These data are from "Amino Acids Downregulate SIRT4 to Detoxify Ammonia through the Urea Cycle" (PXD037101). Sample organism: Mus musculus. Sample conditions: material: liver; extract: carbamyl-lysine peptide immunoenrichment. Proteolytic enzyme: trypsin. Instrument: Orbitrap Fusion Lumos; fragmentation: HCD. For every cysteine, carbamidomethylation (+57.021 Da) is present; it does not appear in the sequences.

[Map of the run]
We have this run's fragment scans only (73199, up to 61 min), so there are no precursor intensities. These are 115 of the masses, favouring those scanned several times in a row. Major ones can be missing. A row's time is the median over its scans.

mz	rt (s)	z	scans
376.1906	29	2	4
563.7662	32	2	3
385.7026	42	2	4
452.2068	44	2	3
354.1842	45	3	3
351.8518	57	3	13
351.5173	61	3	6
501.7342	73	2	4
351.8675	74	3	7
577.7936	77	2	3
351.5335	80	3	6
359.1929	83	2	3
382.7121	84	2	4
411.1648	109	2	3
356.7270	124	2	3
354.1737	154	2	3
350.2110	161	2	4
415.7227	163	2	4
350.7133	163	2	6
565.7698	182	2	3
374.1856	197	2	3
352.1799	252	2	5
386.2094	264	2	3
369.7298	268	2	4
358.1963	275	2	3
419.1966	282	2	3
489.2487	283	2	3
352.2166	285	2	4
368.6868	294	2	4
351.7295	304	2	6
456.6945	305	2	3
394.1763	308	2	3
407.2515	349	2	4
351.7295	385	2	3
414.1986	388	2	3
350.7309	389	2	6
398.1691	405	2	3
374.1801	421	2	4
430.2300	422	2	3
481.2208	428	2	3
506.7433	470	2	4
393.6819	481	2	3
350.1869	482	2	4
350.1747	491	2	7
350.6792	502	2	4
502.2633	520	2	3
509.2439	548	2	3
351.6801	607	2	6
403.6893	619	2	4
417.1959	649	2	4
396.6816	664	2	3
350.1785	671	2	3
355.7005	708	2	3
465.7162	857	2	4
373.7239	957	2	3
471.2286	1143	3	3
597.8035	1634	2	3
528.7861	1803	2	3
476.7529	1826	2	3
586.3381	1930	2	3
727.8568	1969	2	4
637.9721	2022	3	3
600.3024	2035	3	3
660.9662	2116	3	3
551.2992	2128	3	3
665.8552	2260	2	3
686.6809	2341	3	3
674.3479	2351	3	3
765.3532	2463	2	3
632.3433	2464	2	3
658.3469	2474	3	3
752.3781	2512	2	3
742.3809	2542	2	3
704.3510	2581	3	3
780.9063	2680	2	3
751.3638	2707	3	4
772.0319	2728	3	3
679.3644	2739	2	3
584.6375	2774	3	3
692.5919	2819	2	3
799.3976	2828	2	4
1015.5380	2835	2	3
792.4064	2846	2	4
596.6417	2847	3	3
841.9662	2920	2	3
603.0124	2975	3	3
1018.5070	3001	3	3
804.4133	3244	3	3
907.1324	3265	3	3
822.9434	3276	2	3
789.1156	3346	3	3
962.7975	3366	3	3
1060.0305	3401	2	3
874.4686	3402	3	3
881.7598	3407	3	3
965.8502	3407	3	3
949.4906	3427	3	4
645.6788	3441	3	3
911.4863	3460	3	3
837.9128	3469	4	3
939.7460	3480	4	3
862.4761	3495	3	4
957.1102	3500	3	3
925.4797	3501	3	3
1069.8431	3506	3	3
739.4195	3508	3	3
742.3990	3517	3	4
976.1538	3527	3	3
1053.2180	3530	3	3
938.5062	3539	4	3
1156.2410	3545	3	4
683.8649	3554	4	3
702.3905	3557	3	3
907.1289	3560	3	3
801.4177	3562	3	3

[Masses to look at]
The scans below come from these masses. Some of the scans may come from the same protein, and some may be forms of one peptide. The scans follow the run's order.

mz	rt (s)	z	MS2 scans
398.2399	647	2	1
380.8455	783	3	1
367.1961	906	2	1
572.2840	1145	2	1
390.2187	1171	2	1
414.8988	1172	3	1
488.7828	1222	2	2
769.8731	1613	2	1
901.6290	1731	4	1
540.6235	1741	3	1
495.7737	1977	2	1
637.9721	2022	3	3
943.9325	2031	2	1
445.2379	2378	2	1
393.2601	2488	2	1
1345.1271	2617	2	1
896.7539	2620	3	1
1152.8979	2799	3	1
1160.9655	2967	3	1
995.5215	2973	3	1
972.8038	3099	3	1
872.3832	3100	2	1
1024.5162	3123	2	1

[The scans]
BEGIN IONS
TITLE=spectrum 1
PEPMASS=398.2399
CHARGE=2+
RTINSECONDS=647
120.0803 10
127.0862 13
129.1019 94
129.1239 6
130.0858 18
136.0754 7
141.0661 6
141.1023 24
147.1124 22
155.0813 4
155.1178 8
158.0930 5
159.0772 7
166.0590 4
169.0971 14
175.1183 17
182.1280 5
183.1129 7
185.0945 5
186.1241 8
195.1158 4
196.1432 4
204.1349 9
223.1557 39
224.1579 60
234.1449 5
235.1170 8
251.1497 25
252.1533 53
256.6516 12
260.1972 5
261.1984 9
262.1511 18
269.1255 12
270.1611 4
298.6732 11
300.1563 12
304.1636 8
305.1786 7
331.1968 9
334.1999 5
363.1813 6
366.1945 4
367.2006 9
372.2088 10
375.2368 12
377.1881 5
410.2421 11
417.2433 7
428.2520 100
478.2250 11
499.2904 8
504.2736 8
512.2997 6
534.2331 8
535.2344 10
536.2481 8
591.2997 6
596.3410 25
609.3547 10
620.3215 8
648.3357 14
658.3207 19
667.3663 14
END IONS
Ion assignments: y1 +K (147.1124); y2 +S (234.1449); y3 +P (331.1968); y4 +P (428.2520); y5 +A (499.2904); y6 +P (596.3410); y6(2+) (298.6732); y1-H2O (129.1019); y1-NH3 (130.0858); y4-H2O (410.2421); b2-H2O (182.1280); b2-NH3 (183.1129)
Candidate: KAPAPPSK
How sure: near certain
Runners-up: none
From: Cordon-bleu protein-like 1 (Cobll1, Q3UMF0)

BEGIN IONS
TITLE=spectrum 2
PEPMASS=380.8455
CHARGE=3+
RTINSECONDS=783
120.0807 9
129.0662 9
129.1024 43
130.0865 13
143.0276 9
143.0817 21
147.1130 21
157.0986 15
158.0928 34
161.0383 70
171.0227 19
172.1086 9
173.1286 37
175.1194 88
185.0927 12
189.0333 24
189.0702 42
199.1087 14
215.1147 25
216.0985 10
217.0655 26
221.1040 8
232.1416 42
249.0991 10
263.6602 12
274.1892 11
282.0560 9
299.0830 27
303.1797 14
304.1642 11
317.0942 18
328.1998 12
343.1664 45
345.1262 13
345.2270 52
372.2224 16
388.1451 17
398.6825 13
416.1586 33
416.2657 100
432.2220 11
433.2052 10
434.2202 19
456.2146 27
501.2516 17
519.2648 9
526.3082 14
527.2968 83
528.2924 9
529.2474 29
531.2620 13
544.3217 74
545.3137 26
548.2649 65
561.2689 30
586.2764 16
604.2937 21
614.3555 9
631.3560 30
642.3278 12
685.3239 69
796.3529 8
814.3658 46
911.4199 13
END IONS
Ion assignments: y1 +R (175.1194); y2 +V (274.1892); y3 +C (434.2202); y4 +N (548.2649); y5 +H (685.3239); y5(2+) (343.1664); y6 +E (814.3658); y7 +P (911.4199); b2 +AA (143.0817); b5 +SPE (456.2146); y1-NH3 (158.0928); y6-H2O (796.3529); y6-H2O(2+) (398.6825)
Candidate: AASPEHNCVR
How sure: near certain
Runners-up: none
From: Acyl-coenzyme A synthetase ACSM5, mitochondrial (Acsm5, Q8BGA8)

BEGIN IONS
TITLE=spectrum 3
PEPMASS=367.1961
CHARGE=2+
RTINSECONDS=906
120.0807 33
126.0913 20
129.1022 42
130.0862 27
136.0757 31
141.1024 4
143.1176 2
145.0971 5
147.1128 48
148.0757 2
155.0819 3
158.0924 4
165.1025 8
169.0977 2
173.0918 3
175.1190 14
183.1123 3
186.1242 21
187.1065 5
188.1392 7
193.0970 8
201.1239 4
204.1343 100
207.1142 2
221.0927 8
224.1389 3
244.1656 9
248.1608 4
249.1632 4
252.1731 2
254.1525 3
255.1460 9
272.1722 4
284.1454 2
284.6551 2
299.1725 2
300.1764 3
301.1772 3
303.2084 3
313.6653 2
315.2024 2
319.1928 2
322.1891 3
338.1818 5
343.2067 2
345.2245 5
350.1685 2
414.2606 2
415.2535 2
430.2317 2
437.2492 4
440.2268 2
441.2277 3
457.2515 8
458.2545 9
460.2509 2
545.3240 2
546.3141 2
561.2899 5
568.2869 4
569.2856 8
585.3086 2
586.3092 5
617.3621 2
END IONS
Ion assignments: y1 +R (175.1190); y3 +LG (345.2245); y4 +D (460.2509); b2 +AT (173.0918); y1-NH3 (158.0924); b2-H2O (155.0819); a2 (145.0971)
Candidate: ATTDLGR
How sure: very likely
Runners-up: none
From: Serine/threonine-protein kinase N1 (Pkn1, P70268)

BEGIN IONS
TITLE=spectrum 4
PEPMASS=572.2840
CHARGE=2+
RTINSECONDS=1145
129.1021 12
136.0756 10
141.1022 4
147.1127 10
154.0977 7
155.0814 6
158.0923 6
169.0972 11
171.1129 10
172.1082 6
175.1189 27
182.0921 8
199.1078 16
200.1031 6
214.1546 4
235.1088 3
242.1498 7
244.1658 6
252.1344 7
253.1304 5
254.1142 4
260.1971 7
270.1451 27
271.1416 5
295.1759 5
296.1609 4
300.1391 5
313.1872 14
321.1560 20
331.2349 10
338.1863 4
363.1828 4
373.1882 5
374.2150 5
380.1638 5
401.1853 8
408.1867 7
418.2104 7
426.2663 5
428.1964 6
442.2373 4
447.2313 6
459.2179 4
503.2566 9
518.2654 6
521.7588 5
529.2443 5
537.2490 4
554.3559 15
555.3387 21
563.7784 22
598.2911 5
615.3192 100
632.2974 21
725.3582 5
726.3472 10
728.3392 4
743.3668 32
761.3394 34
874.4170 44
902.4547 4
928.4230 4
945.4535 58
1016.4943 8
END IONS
Ion assignments: y1 +R (175.1189); y5 (447.2313); y6 +A (518.2654); y7 +P (615.3192); y9 +MQ (874.4170); y10 +A (945.4535); y11(2+) +P (521.7588); b2 +TP (199.1078); b3 +A (270.1451); b4 +M (401.1853); b5 +Q (529.2443); y1-NH3 (158.0923); y7-NH3 (598.2911); y8-NH3 (726.3472); y10-NH3 (928.4230); b3-H2O (252.1344); a2 (171.1129); a3 (242.1498); a4 (373.1882); int PA-CO (141.1022); int PA (169.0972); int PAM (300.1391); int PAMQ (428.1964)
Candidate: TPAMQPAGSAGR
How sure: near certain
Runners-up: none
From: a variant or close relative of Cordon-bleu protein-like 1 (Cobll1, Q3UMF0)
Probably co-isolated: QAALEEEQAR, charge 2, m/z 572.78; its peaks: b2 (200.1031); b3 (271.1416); y3 (374.2150); y4 (503.2566); y5 (632.2974); y6 (761.3394); y9 (1016.4943)

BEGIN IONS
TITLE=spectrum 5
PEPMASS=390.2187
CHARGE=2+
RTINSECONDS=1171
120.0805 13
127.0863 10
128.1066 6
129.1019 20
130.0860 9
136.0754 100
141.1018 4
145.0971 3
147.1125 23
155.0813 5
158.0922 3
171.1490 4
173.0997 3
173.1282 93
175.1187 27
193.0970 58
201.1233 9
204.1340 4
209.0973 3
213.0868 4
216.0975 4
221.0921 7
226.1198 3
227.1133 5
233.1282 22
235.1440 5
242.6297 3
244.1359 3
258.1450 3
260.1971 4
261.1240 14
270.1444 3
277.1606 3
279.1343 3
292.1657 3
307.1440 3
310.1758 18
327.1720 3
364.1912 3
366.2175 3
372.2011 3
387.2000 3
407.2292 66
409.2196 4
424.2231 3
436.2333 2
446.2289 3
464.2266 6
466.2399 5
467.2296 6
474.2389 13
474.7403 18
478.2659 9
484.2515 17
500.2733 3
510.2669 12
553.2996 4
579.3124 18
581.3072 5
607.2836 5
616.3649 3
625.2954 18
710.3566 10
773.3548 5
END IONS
Ion assignments: y1 +K (147.1125); y2 +Y (310.1758); y3 +P (407.2292); y4 +A (478.2659); y5 +T (579.3124); b2 +TV (201.1233); y1-H2O (129.1019); y1-NH3 (130.0860); y2-H2O (292.1657); a2 (173.1282); int PY-CO (233.1282); int PY (261.1240); int TAP (270.1444); imm Y (136.0754)
Candidate: TVTAPYK
How sure: near certain
Runners-up: none
From: Acyl-coenzyme A synthetase ACSM5, mitochondrial (Acsm5, Q8BGA8)

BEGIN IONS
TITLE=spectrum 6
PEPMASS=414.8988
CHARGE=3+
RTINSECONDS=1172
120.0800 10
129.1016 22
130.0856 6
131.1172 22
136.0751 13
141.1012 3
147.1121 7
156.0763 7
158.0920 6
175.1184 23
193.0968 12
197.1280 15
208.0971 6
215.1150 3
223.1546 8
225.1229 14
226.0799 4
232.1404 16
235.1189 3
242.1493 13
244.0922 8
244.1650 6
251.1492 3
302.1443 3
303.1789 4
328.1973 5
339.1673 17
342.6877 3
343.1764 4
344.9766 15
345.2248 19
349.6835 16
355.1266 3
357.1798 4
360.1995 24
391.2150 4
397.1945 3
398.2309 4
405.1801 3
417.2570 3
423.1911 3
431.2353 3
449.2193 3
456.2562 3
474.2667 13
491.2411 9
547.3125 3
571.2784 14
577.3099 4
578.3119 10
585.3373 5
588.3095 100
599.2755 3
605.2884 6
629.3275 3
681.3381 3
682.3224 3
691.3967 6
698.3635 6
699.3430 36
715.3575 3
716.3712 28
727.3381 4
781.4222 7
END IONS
Ion assignments: y1 +K (147.1121); y5 (547.3125); y6(2+) +H (342.6877); y7 +P (781.4222); y7(2+) (391.2150); b7(2+) (398.2309); y1-H2O (129.1016); y1-NH3 (130.0856); a2 (193.0968); imm Y (136.0751)
Candidate: GYIKPHVDSVK
How sure: likely
Runners-up: none
From: Alpha-ketoglutarate-dependent dioxygenase alkB homolog 7, mitochondrial (Alkbh7, Q9D6Z0), if the peptide is right

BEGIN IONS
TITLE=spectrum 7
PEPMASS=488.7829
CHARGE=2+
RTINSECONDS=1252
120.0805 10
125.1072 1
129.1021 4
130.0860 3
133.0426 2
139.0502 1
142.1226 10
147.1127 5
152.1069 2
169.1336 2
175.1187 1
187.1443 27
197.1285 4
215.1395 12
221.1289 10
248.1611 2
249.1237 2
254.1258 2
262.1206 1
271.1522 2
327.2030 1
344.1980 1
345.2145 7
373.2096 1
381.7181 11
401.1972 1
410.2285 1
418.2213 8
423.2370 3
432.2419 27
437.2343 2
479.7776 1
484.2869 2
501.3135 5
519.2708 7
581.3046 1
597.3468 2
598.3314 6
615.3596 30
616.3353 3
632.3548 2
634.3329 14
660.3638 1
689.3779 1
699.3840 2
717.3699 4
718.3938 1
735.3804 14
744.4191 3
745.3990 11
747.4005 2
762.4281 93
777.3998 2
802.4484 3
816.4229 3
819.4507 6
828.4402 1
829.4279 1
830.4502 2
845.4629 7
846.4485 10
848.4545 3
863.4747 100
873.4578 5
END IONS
Ion assignments: y1 +K (147.1127); y2 +T (248.1611); y3 +P (345.2145); y4 +R (501.3135); y5 +N (615.3596); y6 +F (762.4281); y6(2+) (381.7181); y7 +T (863.4747); y7(2+) (432.2419); b2 +IT (215.1395); b5 +FNR (632.3548); b7 +PT (830.4502); y1-H2O (129.1021); y1-NH3 (130.0860); y3-H2O (327.2030); y4-NH3 (484.2869); y5-H2O (597.3468); y5-NH3 (598.3314); y6-H2O (744.4191); y6-NH3 (745.3990); y7-H2O (845.4629); y7-NH3 (846.4485); y7-H2O(2+) (423.2370); b2-H2O (197.1285); b3-H2O (344.1980); a2 (187.1443); prec-H2O(2+) (479.7776); int TF-CO (221.1289); int TF (249.1237); int FN (262.1206); int NR (271.1522); int FNR (418.2213); int TFNR (519.2708); imm F (120.0805)
Candidate: ITFNRPTK
How sure: near certain
Runners-up: none
From: Enoyl-CoA delta isomerase 2 (Eci2, Q9WUR2) (or a close relative)

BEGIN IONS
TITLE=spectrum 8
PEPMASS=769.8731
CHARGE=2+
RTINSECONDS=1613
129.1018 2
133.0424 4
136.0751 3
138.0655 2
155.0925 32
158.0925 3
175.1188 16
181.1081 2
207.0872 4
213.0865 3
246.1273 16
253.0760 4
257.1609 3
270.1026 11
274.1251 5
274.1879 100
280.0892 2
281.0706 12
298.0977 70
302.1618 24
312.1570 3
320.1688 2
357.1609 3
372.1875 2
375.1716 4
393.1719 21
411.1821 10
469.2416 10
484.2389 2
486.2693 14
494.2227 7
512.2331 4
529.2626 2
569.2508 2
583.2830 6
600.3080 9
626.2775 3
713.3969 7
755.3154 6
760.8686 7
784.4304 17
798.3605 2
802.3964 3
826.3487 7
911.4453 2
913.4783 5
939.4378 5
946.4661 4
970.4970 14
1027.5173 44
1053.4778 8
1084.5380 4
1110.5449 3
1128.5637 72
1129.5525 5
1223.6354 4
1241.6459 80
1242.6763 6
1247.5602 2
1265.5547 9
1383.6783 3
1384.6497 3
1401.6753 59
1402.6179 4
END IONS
Ion assignments: y1 +R (175.1188); y2 +V (274.1879); y4 +PD (486.2693); y5 +N (600.3080); y6 +L (713.3969); y7 +A (784.4304); y8 +E (913.4783); y9 +G (970.4970); y10 +G (1027.5173); y11 +T (1128.5637); y12 +L (1241.6459); y13 +C (1401.6753); b2 +HC (298.0977); b3 +L (411.1821); b4 +T (512.2331); b5 +G (569.2508); b6 +G (626.2775); b7 +E (755.3154); b8 +A (826.3487); b9 +L (939.4378); b10 +N (1053.4778); b12 +PD (1265.5547); y1-NH3 (158.0925); y2-NH3 (257.1609); y3-NH3 (372.1875); y4-NH3 (469.2416); y5-NH3 (583.2830); y11-H2O (1110.5449); y12-H2O (1223.6354); y13-H2O (1383.6783); y13-NH3 (1384.6497); b2-H2O (280.0892); b3-H2O (393.1719); b4-H2O (494.2227); b12-H2O (1247.5602); a2 (270.1026); a8 (798.3605); a9 (911.4453); prec-H2O(2+) (760.8686); int PD (213.0865); int PDV (312.1570); int CLT-H2O (357.1609); int CLT (375.1716); imm C(cam) (133.0424)
Candidate: HCLTGGEALNPDVR
How sure: near certain
Runners-up: none
From: Acyl-coenzyme A synthetase ACSM5, mitochondrial (Acsm5, Q8BGA8)

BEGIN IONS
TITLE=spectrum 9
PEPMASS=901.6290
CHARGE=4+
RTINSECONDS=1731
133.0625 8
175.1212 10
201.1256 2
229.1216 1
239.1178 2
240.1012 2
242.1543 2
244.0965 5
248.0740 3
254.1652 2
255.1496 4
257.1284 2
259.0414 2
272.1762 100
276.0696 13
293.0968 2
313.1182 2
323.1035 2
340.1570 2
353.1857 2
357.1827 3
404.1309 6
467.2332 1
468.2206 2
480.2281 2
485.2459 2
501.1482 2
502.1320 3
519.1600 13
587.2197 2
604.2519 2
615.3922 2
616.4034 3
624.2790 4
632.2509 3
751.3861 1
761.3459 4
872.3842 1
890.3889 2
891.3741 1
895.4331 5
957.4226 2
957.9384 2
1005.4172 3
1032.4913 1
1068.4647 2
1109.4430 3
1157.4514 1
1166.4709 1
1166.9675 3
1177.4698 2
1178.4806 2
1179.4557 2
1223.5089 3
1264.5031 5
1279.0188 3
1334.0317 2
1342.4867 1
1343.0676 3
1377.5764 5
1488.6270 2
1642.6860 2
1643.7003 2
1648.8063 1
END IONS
Ion assignments: y1 +R (175.1212); y2 +P (272.1762); y6 (751.3861); y8 +GS (895.4331); y9 +H (1032.4913); y17(2+) (957.4226); b2 +DC (276.0696); b3 +Q (404.1309); b4 +D (519.1600); b5 +I (632.2509); y2-H2O (254.1652); y2-NH3 (255.1496); b4-H2O (501.1482); b4-NH3 (502.1320); a2 (248.0740); int LS (201.1256); int DI (229.1216); int IQ (242.1543); int QD (244.0965); int QQ (257.1284); int QDI (357.1827); int HVQD (480.2281)
Candidate: DCQDIQQLDSEENDHQLSGDDEHGSHVQDPR
How sure: very likely
Runners-up: none
From: Asialoglycoprotein receptor 2 (Asgr2, P24721)

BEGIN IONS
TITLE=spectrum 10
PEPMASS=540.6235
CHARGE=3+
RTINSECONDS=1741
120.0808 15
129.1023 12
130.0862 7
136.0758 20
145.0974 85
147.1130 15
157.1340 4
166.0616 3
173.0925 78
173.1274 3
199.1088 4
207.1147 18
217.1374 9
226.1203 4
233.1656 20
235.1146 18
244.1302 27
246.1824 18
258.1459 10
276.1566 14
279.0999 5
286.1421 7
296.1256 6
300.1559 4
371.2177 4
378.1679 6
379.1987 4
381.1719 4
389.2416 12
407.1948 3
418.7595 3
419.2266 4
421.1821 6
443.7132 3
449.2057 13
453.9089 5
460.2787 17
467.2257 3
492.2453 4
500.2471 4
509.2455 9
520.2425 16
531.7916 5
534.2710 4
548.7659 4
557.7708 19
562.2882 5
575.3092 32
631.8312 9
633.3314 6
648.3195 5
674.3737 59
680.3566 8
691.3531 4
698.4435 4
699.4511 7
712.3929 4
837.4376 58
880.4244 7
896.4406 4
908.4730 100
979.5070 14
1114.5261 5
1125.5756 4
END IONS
Ion assignments: y1 +K (147.1130); y2 +V (246.1824); y6 (712.3929); y11(2+) (631.8312); y12(2+) +P (680.3566); y12(3+) (453.9089); b8 (908.4730); y1-H2O (129.1023); y1-NH3 (130.0862); a2 (233.1656); int HTID (467.2257); imm F (120.0808)
Candidate: FIPHENGIHTIDVK
How sure: very likely
Runners-up: none
From: Filamin-B (Flnb, Q80X90)

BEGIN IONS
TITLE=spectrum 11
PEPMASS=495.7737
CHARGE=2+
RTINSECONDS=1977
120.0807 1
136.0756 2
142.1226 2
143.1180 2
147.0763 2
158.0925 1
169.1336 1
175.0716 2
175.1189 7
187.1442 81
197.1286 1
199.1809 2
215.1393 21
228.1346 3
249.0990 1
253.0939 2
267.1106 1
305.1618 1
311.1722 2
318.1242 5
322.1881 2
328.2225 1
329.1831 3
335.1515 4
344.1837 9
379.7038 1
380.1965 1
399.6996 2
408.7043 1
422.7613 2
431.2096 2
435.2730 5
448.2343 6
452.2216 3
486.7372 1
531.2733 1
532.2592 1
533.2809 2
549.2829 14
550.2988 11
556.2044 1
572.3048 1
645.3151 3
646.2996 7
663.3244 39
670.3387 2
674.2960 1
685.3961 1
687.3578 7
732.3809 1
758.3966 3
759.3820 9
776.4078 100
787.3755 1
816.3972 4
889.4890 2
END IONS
Ion assignments: y1 +R (175.1189); y2 +C (335.1515); y3 +L (448.2343); y4 +T (549.2829); y5 +N (663.3244); y6 +L (776.4078); y7 +I (889.4890); b2 +TI (215.1393); b3 +L (328.2225); y1-NH3 (158.0925); y2-NH3 (318.1242); y3-NH3 (431.2096); y4-H2O (531.2733); y4-NH3 (532.2592); y5-H2O (645.3151); y5-NH3 (646.2996); y6-H2O (758.3966); y6-NH3 (759.3820); y6-H2O(2+) (379.7038); y6-NH3(2+) (380.1965); b2-H2O (197.1286); a2 (187.1442); int LN (228.1346); int LNT-H2O (311.1722); int LNT (329.1831)
Candidate: TILNTLCR
How sure: near certain
Runners-up: none
From: Acyl-coenzyme A synthetase ACSM5, mitochondrial (Acsm5, Q8BGA8)

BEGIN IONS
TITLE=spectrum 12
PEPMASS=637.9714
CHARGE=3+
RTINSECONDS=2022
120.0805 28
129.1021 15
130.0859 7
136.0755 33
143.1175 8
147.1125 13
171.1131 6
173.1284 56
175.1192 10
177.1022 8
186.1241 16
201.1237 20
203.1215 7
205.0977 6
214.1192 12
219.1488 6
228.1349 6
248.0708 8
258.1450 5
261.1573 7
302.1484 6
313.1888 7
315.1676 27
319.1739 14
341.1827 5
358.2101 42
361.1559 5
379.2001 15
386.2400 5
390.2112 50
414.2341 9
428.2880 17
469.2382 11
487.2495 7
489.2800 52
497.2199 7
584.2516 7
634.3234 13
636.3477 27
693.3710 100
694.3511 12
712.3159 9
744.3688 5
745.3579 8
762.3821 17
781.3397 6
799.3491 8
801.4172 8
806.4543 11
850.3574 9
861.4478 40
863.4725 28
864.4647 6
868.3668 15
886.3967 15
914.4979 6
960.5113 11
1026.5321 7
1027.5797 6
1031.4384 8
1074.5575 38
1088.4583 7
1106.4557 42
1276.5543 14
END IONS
Ion assignments: y1 +R (175.1192); y3 +SG (319.1739); y4 +A (390.2112); y5 +V (489.2800); y6 +F (636.3477); y7 +G (693.3710); y8 +L (806.4543); y9 +G (863.4725); y10 +Y (1026.5321); b4 (497.2199); b5 +S (584.2516); b6 +Q (712.3159); b7 +S (799.3491); b10 +SYG (1106.4557); y3-NH3 (302.1484); b7-H2O (781.3397); b8-H2O (868.3668); b9-H2O (1031.4384); b10-H2O (1088.4583); a2 (203.1215); int GL-CO (143.1175); int GL (171.1131); int GF-CO (177.1022); int GF (205.0977); int GLG (228.1349); int VAS (258.1450); imm F (120.0805); imm Y (136.0755)
Candidate: MVEHSQSSYGLGFVASGR
How sure: near certain
Runners-up: none
From: Acyl-coenzyme A synthetase ACSM5, mitochondrial (Acsm5, Q8BGA8)
Probably co-isolated: TVNVVQFEPNK, charge 2, m/z 637.84; its peaks: y1 (147.1125); b2 (201.1237); y2 (261.1573); b3 (315.1676); y3 (358.2101); b4 (414.2341); y4 (487.2495); y5 (634.3234); y6 (762.3821); y7 (861.4478); y8 (960.5113); y9 (1074.5575)

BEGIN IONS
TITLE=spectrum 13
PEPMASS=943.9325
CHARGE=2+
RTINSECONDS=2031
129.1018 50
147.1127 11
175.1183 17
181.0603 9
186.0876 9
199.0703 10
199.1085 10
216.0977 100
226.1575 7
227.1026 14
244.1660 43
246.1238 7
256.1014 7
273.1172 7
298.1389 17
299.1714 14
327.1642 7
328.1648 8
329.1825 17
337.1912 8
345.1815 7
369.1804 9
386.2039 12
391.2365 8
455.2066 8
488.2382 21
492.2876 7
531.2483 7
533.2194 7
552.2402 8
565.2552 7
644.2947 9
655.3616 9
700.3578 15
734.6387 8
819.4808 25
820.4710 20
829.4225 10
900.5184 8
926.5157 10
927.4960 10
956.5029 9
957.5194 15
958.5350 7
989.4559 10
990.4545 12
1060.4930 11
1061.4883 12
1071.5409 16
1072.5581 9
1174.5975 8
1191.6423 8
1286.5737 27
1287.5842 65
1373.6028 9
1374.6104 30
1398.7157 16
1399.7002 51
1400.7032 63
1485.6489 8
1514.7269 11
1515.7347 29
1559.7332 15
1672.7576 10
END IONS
Ion assignments: y1 +K (147.1127); y2 +P (244.1660); y3 +F (391.2365); y4 +T (492.2876); y7 +SSY (829.4225); y8 +C (989.4559); y9 +A (1060.4930); y11 +PE (1286.5737); y12 +S (1373.6028); b2 +SQ (216.0977); b3 +L (329.1825); b4 +G (386.2039); y1-H2O (129.1018); y2-H2O (226.1575); b2-NH3 (199.0703); b4-NH3 (369.1804); int GQS (273.1172); int PEA (298.1389); int QLG (299.1714); y8 M+1 (990.4545); y9 M+1 (1061.4883)
Candidate: SQLGQSPEACSSYTFPK
How sure: near certain
Runners-up: none
From: Enoyl-CoA delta isomerase 2 (Eci2, Q9WUR2)

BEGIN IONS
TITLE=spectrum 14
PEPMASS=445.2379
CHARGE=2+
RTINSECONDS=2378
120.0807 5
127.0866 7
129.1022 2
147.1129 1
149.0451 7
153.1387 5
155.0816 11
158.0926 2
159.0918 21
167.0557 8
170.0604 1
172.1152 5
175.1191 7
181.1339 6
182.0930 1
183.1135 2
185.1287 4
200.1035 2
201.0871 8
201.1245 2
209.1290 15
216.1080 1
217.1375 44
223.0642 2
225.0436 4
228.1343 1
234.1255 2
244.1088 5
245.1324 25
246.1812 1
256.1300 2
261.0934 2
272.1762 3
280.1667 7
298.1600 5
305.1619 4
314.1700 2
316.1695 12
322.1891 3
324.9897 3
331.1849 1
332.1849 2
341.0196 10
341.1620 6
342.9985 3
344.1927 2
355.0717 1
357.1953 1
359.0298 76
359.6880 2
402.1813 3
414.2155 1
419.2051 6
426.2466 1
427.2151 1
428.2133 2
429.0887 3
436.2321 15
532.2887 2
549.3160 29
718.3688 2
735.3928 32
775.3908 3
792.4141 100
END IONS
Ion assignments: y1 +R (175.1191); y2 +F (322.1891); y3 +N (436.2321); y4 +I (549.3160); y5 +W (735.3928); y6 +G (792.4141); b2 +PG (155.0816); b3 +W (341.1620); y1-NH3 (158.0926); y2-NH3 (305.1619); y3-NH3 (419.2051); y4-NH3 (532.2887); y5-NH3 (718.3688); y5-NH3(2+) (359.6880); y6-NH3 (775.3908); a2 (127.0866); int IN (228.1343); int GW (244.1088); int GWI (357.1953); int WIN (414.2155); imm F (120.0807); imm W (159.0918)
Candidate: PGWINFR
How sure: near certain
Runners-up: none
From: Acyl-coenzyme A synthetase ACSM5, mitochondrial (Acsm5, Q8BGA8)

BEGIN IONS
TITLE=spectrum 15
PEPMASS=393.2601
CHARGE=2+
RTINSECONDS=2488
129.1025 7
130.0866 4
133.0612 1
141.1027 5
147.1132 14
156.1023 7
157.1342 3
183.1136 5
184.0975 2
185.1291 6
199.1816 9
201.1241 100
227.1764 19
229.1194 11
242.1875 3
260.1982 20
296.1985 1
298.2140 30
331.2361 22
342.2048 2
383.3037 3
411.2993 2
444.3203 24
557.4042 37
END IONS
Ion assignments: y1 +K (147.1132); y2 +L (260.1982); y3 +A (331.2361); y4 +L (444.3203); y5 +I (557.4042); b2 +DI (229.1194); b3 +I (342.2048); y1-H2O (129.1025); y1-NH3 (130.0866); y2-H2O (242.1875); a2 (201.1241); int LA-CO (157.1342); int LA (185.1291); int II-CO (199.1816); int II (227.1764); int ILA (298.2140); int IILA (411.2993)
Candidate: DIILALK
How sure: near certain
Runners-up: none
From: Enoyl-CoA delta isomerase 2 (Eci2, Q9WUR2)

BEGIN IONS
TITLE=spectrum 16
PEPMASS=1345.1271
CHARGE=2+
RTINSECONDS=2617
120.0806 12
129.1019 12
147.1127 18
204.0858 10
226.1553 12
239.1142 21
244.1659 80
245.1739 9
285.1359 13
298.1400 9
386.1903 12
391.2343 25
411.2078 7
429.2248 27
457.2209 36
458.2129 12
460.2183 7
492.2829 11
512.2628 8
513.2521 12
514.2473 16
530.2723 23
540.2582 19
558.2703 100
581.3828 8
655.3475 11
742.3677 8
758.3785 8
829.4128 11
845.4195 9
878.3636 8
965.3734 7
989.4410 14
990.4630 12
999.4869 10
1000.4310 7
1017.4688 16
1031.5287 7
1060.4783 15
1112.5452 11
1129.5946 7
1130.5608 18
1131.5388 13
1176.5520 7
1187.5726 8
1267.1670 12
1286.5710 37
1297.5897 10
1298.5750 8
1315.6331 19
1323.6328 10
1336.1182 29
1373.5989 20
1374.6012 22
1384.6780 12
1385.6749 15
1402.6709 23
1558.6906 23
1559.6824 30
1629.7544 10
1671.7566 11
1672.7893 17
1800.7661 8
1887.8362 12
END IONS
Ion assignments: y1 +K (147.1127); y2 +P (244.1659); y3 +F (391.2343); y4 +T (492.2829); y5 +Y (655.3475); y6 +S (742.3677); y7 +S (829.4128); y8 +C (989.4410); y9 +A (1060.4783); y11 +PE (1286.5710); y12 +S (1373.5989); y14 +GQ (1558.6906); y15 +L (1671.7566); b4 (457.2209); b5 +T (558.2703); b9 (1017.4688); b10 +L (1130.5608); b11 +G (1187.5726); b12 +Q (1315.6331); b13 +S (1402.6709); y1-H2O (129.1019); y2-H2O (226.1553); y21-NH3(2+) (1176.5520); b5-H2O (540.2582); b9-H2O (999.4869); b10-H2O (1112.5452); b13-H2O (1384.6780); b13-NH3 (1385.6749); a4 (429.2248); a5 (530.2723); prec-NH3(2+) (1336.1182); int HT (239.1142); int FH (285.1359); int PEA (298.1400); int PFSQ (460.2183); imm F (120.0806); y12 M+1 (1374.6012); y14 M+1 (1559.6824)
Candidate: ATFHTPFSQLGQSPEACSSYTFPK at M+1
How sure: near certain
Runners-up: none
From: Enoyl-CoA delta isomerase 2 (Eci2, Q9WUR2)

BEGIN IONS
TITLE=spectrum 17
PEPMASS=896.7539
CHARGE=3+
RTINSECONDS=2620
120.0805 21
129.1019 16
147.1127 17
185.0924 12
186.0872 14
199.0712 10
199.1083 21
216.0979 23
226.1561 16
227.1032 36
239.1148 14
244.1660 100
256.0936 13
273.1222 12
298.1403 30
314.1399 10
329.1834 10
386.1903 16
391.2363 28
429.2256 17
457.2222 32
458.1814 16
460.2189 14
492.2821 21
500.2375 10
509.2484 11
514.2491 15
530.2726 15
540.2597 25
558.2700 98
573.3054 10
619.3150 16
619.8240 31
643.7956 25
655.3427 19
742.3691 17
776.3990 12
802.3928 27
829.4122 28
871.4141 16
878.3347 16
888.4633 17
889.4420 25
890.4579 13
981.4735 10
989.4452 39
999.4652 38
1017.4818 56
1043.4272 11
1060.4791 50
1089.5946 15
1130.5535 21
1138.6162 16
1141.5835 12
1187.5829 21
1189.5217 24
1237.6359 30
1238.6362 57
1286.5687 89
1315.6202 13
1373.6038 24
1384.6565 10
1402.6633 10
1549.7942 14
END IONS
Compared with scan 13, the neutral mass is about 801.39 Da heavier. Shared peaks include that scan's y2, y3, y4, y7, y8, y9, y11 and y12. Shifted by that mass: that scan's b2 to 1017.4818 (b9 here), b3 to 1130.5535 (b10 here), b4 to 1187.5829 (b11 here).
Ion assignments: y1 +K (147.1127); y2 +P (244.1660); y3 +F (391.2363); y4 +T (492.2821); y5 +Y (655.3427); y6 +S (742.3691); y7 +S (829.4122); y8 +C (989.4452); y9 +A (1060.4791); y10 +E (1189.5217); y11 +P (1286.5687); y11(2+) (643.7956); y12 +S (1373.6038); b4 (457.2222); b5 +T (558.2700); b7 +PF (802.3928); b9 +SQ (1017.4818); b9(2+) (509.2484); b10 +L (1130.5535); b11 +G (1187.5829); b12 +Q (1315.6202); b13 +S (1402.6633); y1-H2O (129.1019); y2-H2O (226.1561); b5-H2O (540.2597); b8-H2O (871.4141); b9-H2O (999.4652); b9-H2O(2+) (500.2375); b13-H2O (1384.6565); a4 (429.2256); a5 (530.2726); int SP (185.0924); int GQ (186.0872); int TP (199.1083); int SQ (216.0979); int PE (227.1032); int HT (239.1148); int GQS (273.1222); int PEA (298.1403); int SQL (329.1834); int PFSQ (460.2189); int PFSQL (573.3054); imm F (120.0805)
Candidate: ATFHTPFSQLGQSPEACSSYTFPK
How sure: near certain
Runners-up: none
From: Enoyl-CoA delta isomerase 2 (Eci2, Q9WUR2)

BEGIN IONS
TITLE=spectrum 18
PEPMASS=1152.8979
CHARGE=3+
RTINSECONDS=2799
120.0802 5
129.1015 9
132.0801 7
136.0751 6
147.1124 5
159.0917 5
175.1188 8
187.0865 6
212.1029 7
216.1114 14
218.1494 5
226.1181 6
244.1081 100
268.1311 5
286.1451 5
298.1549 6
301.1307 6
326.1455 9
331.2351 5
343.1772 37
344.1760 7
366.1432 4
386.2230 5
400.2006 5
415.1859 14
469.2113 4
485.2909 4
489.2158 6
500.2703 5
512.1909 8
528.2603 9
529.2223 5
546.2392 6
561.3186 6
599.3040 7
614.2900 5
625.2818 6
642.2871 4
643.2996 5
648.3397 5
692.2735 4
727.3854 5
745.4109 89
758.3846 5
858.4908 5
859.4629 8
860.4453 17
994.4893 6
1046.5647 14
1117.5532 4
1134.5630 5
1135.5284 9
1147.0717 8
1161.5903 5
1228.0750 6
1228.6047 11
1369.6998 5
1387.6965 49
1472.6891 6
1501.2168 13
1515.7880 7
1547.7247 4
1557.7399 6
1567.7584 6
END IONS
Ion assignments: y1 +K (147.1124); y2 +A (218.1494); y3 +L (331.2351); y5 +TE (561.3186); y7 +PS (745.4109); y8 +I (858.4908); y10 +ST (1046.5647); y11 +D (1161.5903); y13 +PE (1387.6965); y14 +K (1515.7880); y14(2+) (758.3846); y18(2+) (994.4893); y21(2+) +SFA (1147.0717); y22(2+) +Y (1228.6047); y26(2+) (1472.6891); y27(2+) +G (1501.2168); y28(2+) +L (1557.7399); b2 +GW (244.1081); b3 +V (343.1772); y1-H2O (129.1015); y7-H2O (727.3854); y13-H2O (1369.6998); a2 (216.1114); int PN (212.1029); int PNN (326.1455); int PSTELA (599.3040); imm F (120.0802); imm Y (136.0751); imm W (159.0917)
Candidate: GWVLGPNNYYSFASQ[+0.9840]QQKPEDSTIPSTELAK
How sure: long shot
Runners-up: GWVLGPNNYYSFASQQ[+0.9840]QKPEDSTIPSTELAK (long shot); GWVLGPNNYYSFASQQQ[+0.9840]KPEDSTIPSTELAK (long shot)
From: 26S proteasome non-ATPase regulatory subunit 8 (Psmd8, Q9CX56)

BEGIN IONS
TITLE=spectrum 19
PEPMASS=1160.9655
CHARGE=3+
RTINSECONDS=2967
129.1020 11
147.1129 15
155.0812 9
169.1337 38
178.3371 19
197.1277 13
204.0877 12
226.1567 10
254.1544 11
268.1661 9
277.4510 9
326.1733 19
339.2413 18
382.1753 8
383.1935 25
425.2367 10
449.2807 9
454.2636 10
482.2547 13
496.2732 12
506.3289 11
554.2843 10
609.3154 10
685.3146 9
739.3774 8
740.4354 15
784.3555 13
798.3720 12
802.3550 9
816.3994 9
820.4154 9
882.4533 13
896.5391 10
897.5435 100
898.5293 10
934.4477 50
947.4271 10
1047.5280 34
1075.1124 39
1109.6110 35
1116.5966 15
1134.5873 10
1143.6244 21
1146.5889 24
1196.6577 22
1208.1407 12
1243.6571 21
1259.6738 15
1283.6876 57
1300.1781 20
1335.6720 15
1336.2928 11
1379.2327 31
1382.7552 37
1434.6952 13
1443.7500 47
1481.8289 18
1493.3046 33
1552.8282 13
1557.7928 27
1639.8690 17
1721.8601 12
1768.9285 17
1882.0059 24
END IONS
Ion assignments: y1 +K (147.1129); y8 (897.5435); y8(2+) (449.2807); y10 +PD (1109.6110); y11 +S (1196.6577); y12 +S (1283.6876); y13 +V (1382.7552); y14 +V (1481.8289); y16 +SA (1639.8690); y17 +E (1768.9285); y18 +L (1882.0059); y21(2+) +PAV (1075.1124); y22(2+) +H (1143.6244); y23(2+) +E (1208.1407); y24(2+) +A (1243.6571); y25(2+) +L (1300.1781); y27(2+) +SA (1379.2327); y28(2+) +E (1443.7500); y29(2+) +V (1493.3046); y30(2+) +E (1557.7928); b3 +IGP (268.1661); b5 +VE (496.2732); b9 (882.4533); y1-H2O (129.1020); int GP (155.0812); int PV-CO (169.1337); int PV (197.1277); int PVEV (425.2367)
Candidate: IGPVEVESALAEHPAVLESAVVSSPDPIRGEVVK
How sure: very likely
Runners-up: none
From: Acyl-coenzyme A synthetase ACSM5, mitochondrial (Acsm5, Q8BGA8)

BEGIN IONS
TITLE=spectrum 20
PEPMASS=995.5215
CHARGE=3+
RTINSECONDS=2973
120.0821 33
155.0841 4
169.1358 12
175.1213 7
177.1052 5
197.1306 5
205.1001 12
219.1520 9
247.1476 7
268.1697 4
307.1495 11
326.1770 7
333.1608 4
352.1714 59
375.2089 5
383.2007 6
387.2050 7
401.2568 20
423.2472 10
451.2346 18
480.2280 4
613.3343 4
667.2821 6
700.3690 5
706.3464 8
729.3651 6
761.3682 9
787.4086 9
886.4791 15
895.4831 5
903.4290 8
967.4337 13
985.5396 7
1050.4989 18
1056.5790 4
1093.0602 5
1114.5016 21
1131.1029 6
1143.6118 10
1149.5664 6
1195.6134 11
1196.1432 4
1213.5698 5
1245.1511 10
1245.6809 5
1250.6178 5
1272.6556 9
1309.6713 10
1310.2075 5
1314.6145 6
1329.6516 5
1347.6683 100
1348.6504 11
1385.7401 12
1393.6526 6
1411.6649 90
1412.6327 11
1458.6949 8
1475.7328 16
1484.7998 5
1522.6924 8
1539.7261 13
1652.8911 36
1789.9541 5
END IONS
Ion assignments: y1 +R (175.1213); y3 +P[+15.9949]I (401.2568); y5 +PD (613.3343); y6 +S (700.3690); y7 +S (787.4086); y8 +V (886.4791); y9 +V (985.5396); y10 +A (1056.5790); y11 +S (1143.6118); y12 +E (1272.6556); y13 +L (1385.7401); y14 +V (1484.7998); y16 +PA (1652.8911); y17 +H (1789.9541); y17(2+) (895.4831); y22(2+) (1131.1029); y24(2+) +VE (1245.1511); y25(2+) +E (1309.6713); b3 +IGP (268.1697); b12 (1195.6134); int PVE (326.1770); int LAEH (451.2346)
Candidate: IGPVEVESALAEHPAVLESAVVSSPDP[+15.9949]IR
How sure: likely
Runners-up: none
From: Acyl-coenzyme A synthetase ACSM5, mitochondrial (Acsm5, Q8BGA8), if the peptide is right

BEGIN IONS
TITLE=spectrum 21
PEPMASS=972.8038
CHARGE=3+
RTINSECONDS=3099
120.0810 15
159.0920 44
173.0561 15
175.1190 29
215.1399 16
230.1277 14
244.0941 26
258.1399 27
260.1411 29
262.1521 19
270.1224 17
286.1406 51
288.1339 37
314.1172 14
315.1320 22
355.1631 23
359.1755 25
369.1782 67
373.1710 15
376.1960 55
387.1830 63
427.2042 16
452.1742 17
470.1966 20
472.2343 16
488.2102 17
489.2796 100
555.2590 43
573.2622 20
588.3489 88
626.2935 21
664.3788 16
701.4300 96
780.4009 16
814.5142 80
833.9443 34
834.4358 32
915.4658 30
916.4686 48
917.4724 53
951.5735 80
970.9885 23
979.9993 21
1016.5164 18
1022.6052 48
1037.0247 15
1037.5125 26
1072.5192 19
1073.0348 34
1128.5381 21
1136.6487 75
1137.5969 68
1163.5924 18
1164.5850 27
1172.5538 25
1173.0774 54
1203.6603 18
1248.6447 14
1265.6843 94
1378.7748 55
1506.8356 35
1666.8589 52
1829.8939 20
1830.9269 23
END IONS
Ion assignments: y1 +R (175.1190); y2 +S (262.1521); y3 +N (376.1960); y4 +I (489.2796); y5 +V (588.3489); y6 +L (701.4300); y7 +L (814.5142); y8 +H (951.5735); y9 +A (1022.6052); y10 +N (1136.6487); y11 +E (1265.6843); y12 +L (1378.7748); y13 +Q (1506.8356); y14 +C (1666.8589); y14(2+) (833.9443); y15(2+) +Y (915.4658); y17(2+) +DQ (1037.0247); y18(2+) +A (1072.5192); y20(2+) +AE (1172.5538); b2 +DG (173.0561); b3 +L (286.1406); b4 +T (387.1830); b5 +W (573.2622); y11-NH3 (1248.6447); y16-NH3(2+) (970.9885); y19-NH3(2+) (1128.5381); b4-H2O (369.1782); b5-H2O (555.2590); b6-H2O (626.2935); a3 (258.1399); int LT (215.1399); int DQ (244.0941); int TW-CO (260.1411); int TW-H2O (270.1224); int TW (288.1339); int ADQ (315.1320); int TWAE (488.2102); imm W (159.0920)
Candidate: DGLTWAEADQYCQLENAHLLVINSR
How sure: near certain
Runners-up: none
From: Asialoglycoprotein receptor 2 (Asgr2, P24721)

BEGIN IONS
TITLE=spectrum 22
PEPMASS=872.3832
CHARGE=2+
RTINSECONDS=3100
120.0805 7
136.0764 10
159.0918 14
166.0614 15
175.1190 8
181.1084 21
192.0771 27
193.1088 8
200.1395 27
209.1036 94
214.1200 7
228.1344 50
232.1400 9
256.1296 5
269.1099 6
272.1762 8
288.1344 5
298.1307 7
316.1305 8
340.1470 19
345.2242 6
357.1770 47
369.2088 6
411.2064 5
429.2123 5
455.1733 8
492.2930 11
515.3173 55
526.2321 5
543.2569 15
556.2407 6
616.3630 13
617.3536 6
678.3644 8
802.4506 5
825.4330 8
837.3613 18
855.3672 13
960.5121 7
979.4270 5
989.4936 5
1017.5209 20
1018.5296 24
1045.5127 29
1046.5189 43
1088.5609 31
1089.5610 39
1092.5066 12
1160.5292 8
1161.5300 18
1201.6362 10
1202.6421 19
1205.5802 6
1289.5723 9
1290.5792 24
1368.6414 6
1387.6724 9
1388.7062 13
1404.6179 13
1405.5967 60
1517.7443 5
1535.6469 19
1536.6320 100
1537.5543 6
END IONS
Ion assignments: y1 +R (175.1190); y2 +G (232.1400); y3 +L (345.2242); y4 +F (492.2930); y5 +W (678.3644); y6 +F (825.4330); y8 +GY (1045.5127); y9 +D (1160.5292); y10 +E (1289.5723); y11 +D (1404.6179); y12 +M (1535.6469); b2 +AH (209.1036); b3 +M (340.1470); b4 +D (455.1733); a2 (181.1084); imm F (120.0805); imm Y (136.0764); imm W (159.0918)
Candidate: AHMDEDGYFWFLGR
How sure: near certain
Runners-up: none
From: Acyl-coenzyme A synthetase ACSM5, mitochondrial (Acsm5, Q8BGA8)
Probably co-isolated: NLEWIAGGTWTPSALK, charge 2, m/z 872.45; its peaks: b2 (228.1344); b3 (357.1770); y5 (515.3173); b4 (543.2569); y6 (616.3630); y9 (960.5121)

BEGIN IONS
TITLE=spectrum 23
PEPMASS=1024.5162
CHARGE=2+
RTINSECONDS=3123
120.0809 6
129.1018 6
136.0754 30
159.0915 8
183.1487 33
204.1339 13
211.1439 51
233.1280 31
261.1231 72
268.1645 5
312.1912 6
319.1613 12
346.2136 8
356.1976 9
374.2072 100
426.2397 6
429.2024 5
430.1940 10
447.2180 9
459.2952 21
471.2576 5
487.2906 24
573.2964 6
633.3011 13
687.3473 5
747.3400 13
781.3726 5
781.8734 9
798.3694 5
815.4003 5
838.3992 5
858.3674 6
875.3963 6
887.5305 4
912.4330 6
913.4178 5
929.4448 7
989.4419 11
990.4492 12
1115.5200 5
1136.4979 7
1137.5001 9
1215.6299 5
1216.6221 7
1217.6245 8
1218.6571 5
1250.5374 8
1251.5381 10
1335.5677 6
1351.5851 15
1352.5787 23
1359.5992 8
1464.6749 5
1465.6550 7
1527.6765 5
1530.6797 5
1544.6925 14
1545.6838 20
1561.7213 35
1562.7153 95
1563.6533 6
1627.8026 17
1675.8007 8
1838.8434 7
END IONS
Ion assignments: y2 +GK (204.1339); y3 +D (319.1613); y4 +Q (447.2180); y5 +W (633.3011); y6 +N (747.3400); y7 +Q (875.3963); y8 +N (989.4419); y9 +F (1136.4979); y10 +N (1250.5374); y11 +T (1351.5851); y12 +I (1464.6749); y13 +P (1561.7213); y13(2+) (781.3726); b2 +IP (211.1439); b3 +Y (374.2072); b4 +L (487.2906); y1-H2O (129.1018); y4-H2O (429.2024); y4-NH3 (430.1940); y7-NH3 (858.3674); y13-NH3 (1544.6925); b3-H2O (356.1976); a2 (183.1487); a3 (346.2136); a4 (459.2952); int PY-CO (233.1280); int PY (261.1231); int PIT (312.1912); int PYLP (471.2576); int PITNFN (687.3473); imm F (120.0809); imm Y (136.0754); imm W (159.0915); y13(2+) M+1 (781.8734); y8 M+1 (990.4492); y9 M+1 (1137.5001); y10 M+1 (1251.5381); y11 M+1 (1352.5787); y13-NH3 M+1 (1545.6838)
Candidate: IPYLPITNFNQNWQDGK
How sure: near certain
Runners-up: none
From: Filamin-B (Flnb, Q80X90)

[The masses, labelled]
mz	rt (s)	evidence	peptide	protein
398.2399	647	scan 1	KAPAPPSK	Cobll1
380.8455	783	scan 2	AASPEHNCVR	Acsm5
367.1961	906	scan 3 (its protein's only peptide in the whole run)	ATTDLGR	Pkn1 (rests on one peptide)
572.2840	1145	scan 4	TPAMQPAGSAGR	a variant or close relative of Cobll1
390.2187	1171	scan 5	TVTAPYK	Acsm5
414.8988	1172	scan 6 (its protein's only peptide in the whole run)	GYIKPHVDSVK (uncertain)	Alkbh7, if the peptide is right (rests on one peptide)
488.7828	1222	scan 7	ITFNRPTK	Eci2 (or a close relative)
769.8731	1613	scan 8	HCLTGGEALNPDVR	Acsm5
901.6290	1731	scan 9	DCQDIQQLDSEENDHQLSGDDEHGSHVQDPR	Asgr2
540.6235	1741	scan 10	FIPHENGIHTIDVK	Flnb
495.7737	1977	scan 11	TILNTLCR	Acsm5
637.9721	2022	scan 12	MVEHSQSSYGLGFVASGR	Acsm5
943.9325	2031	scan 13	SQLGQSPEACSSYTFPK	Eci2
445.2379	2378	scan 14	PGWINFR	Acsm5
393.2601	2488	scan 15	DIILALK	Eci2
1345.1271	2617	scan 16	ATFHTPFSQLGQSPEACSSYTFPK at M+1	Eci2
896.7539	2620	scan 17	ATFHTPFSQLGQSPEACSSYTFPK	Eci2
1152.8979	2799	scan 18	GWVLGPNNYYSFASQ[+0.9840]QQKPEDSTIPSTELAK (site uncertain)	Psmd8
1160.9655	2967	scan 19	IGPVEVESALAEHPAVLESAVVSSPDPIRGEVVK	Acsm5
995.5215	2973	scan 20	IGPVEVESALAEHPAVLESAVVSSPDP[+15.9949]IR (uncertain)	Acsm5, if the peptide is right
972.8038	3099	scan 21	DGLTWAEADQYCQLENAHLLVINSR	Asgr2
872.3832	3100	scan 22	AHMDEDGYFWFLGR	Acsm5
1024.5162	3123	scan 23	IPYLPITNFNQNWQDGK	Flnb

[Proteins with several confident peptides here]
- Scans 1 and 4: 2 peptides of Cordon-bleu protein-like 1 (Cobll1, Q3UMF0) or of its close relatives.
- Scans 2, 5, 8, 11, 12, 14, 19 and 22: 8 peptides of Acyl-coenzyme A synthetase ACSM5, mitochondrial (Acsm5, Q8BGA8). These scans cover residues 197-203, 208-217, 238-255, 303-310, 341-354, 456-469, 481-514 and 541-547 of its 578 residues. Scan 20 may belong here too.
- Scans 7, 13, 15, 16 and 17: 4 peptides of Enoyl-CoA delta isomerase 2 (Eci2, Q9WUR2). These scans cover residues 151-158, 169-175 and 263-286 of its 391 residues. 1 of the peptides could also come from a close relative.
- Scans 9 and 21: 2 peptides of Asialoglycoprotein receptor 2 (Asgr2, P24721). These scans cover residues 4-34 and 187-211 of its 301 residues.
- Scans 10 and 23: 2 peptides of Filamin-B (Flnb, Q80X90). These scans cover residues 153-169 and 2347-2360 of its 2602 residues.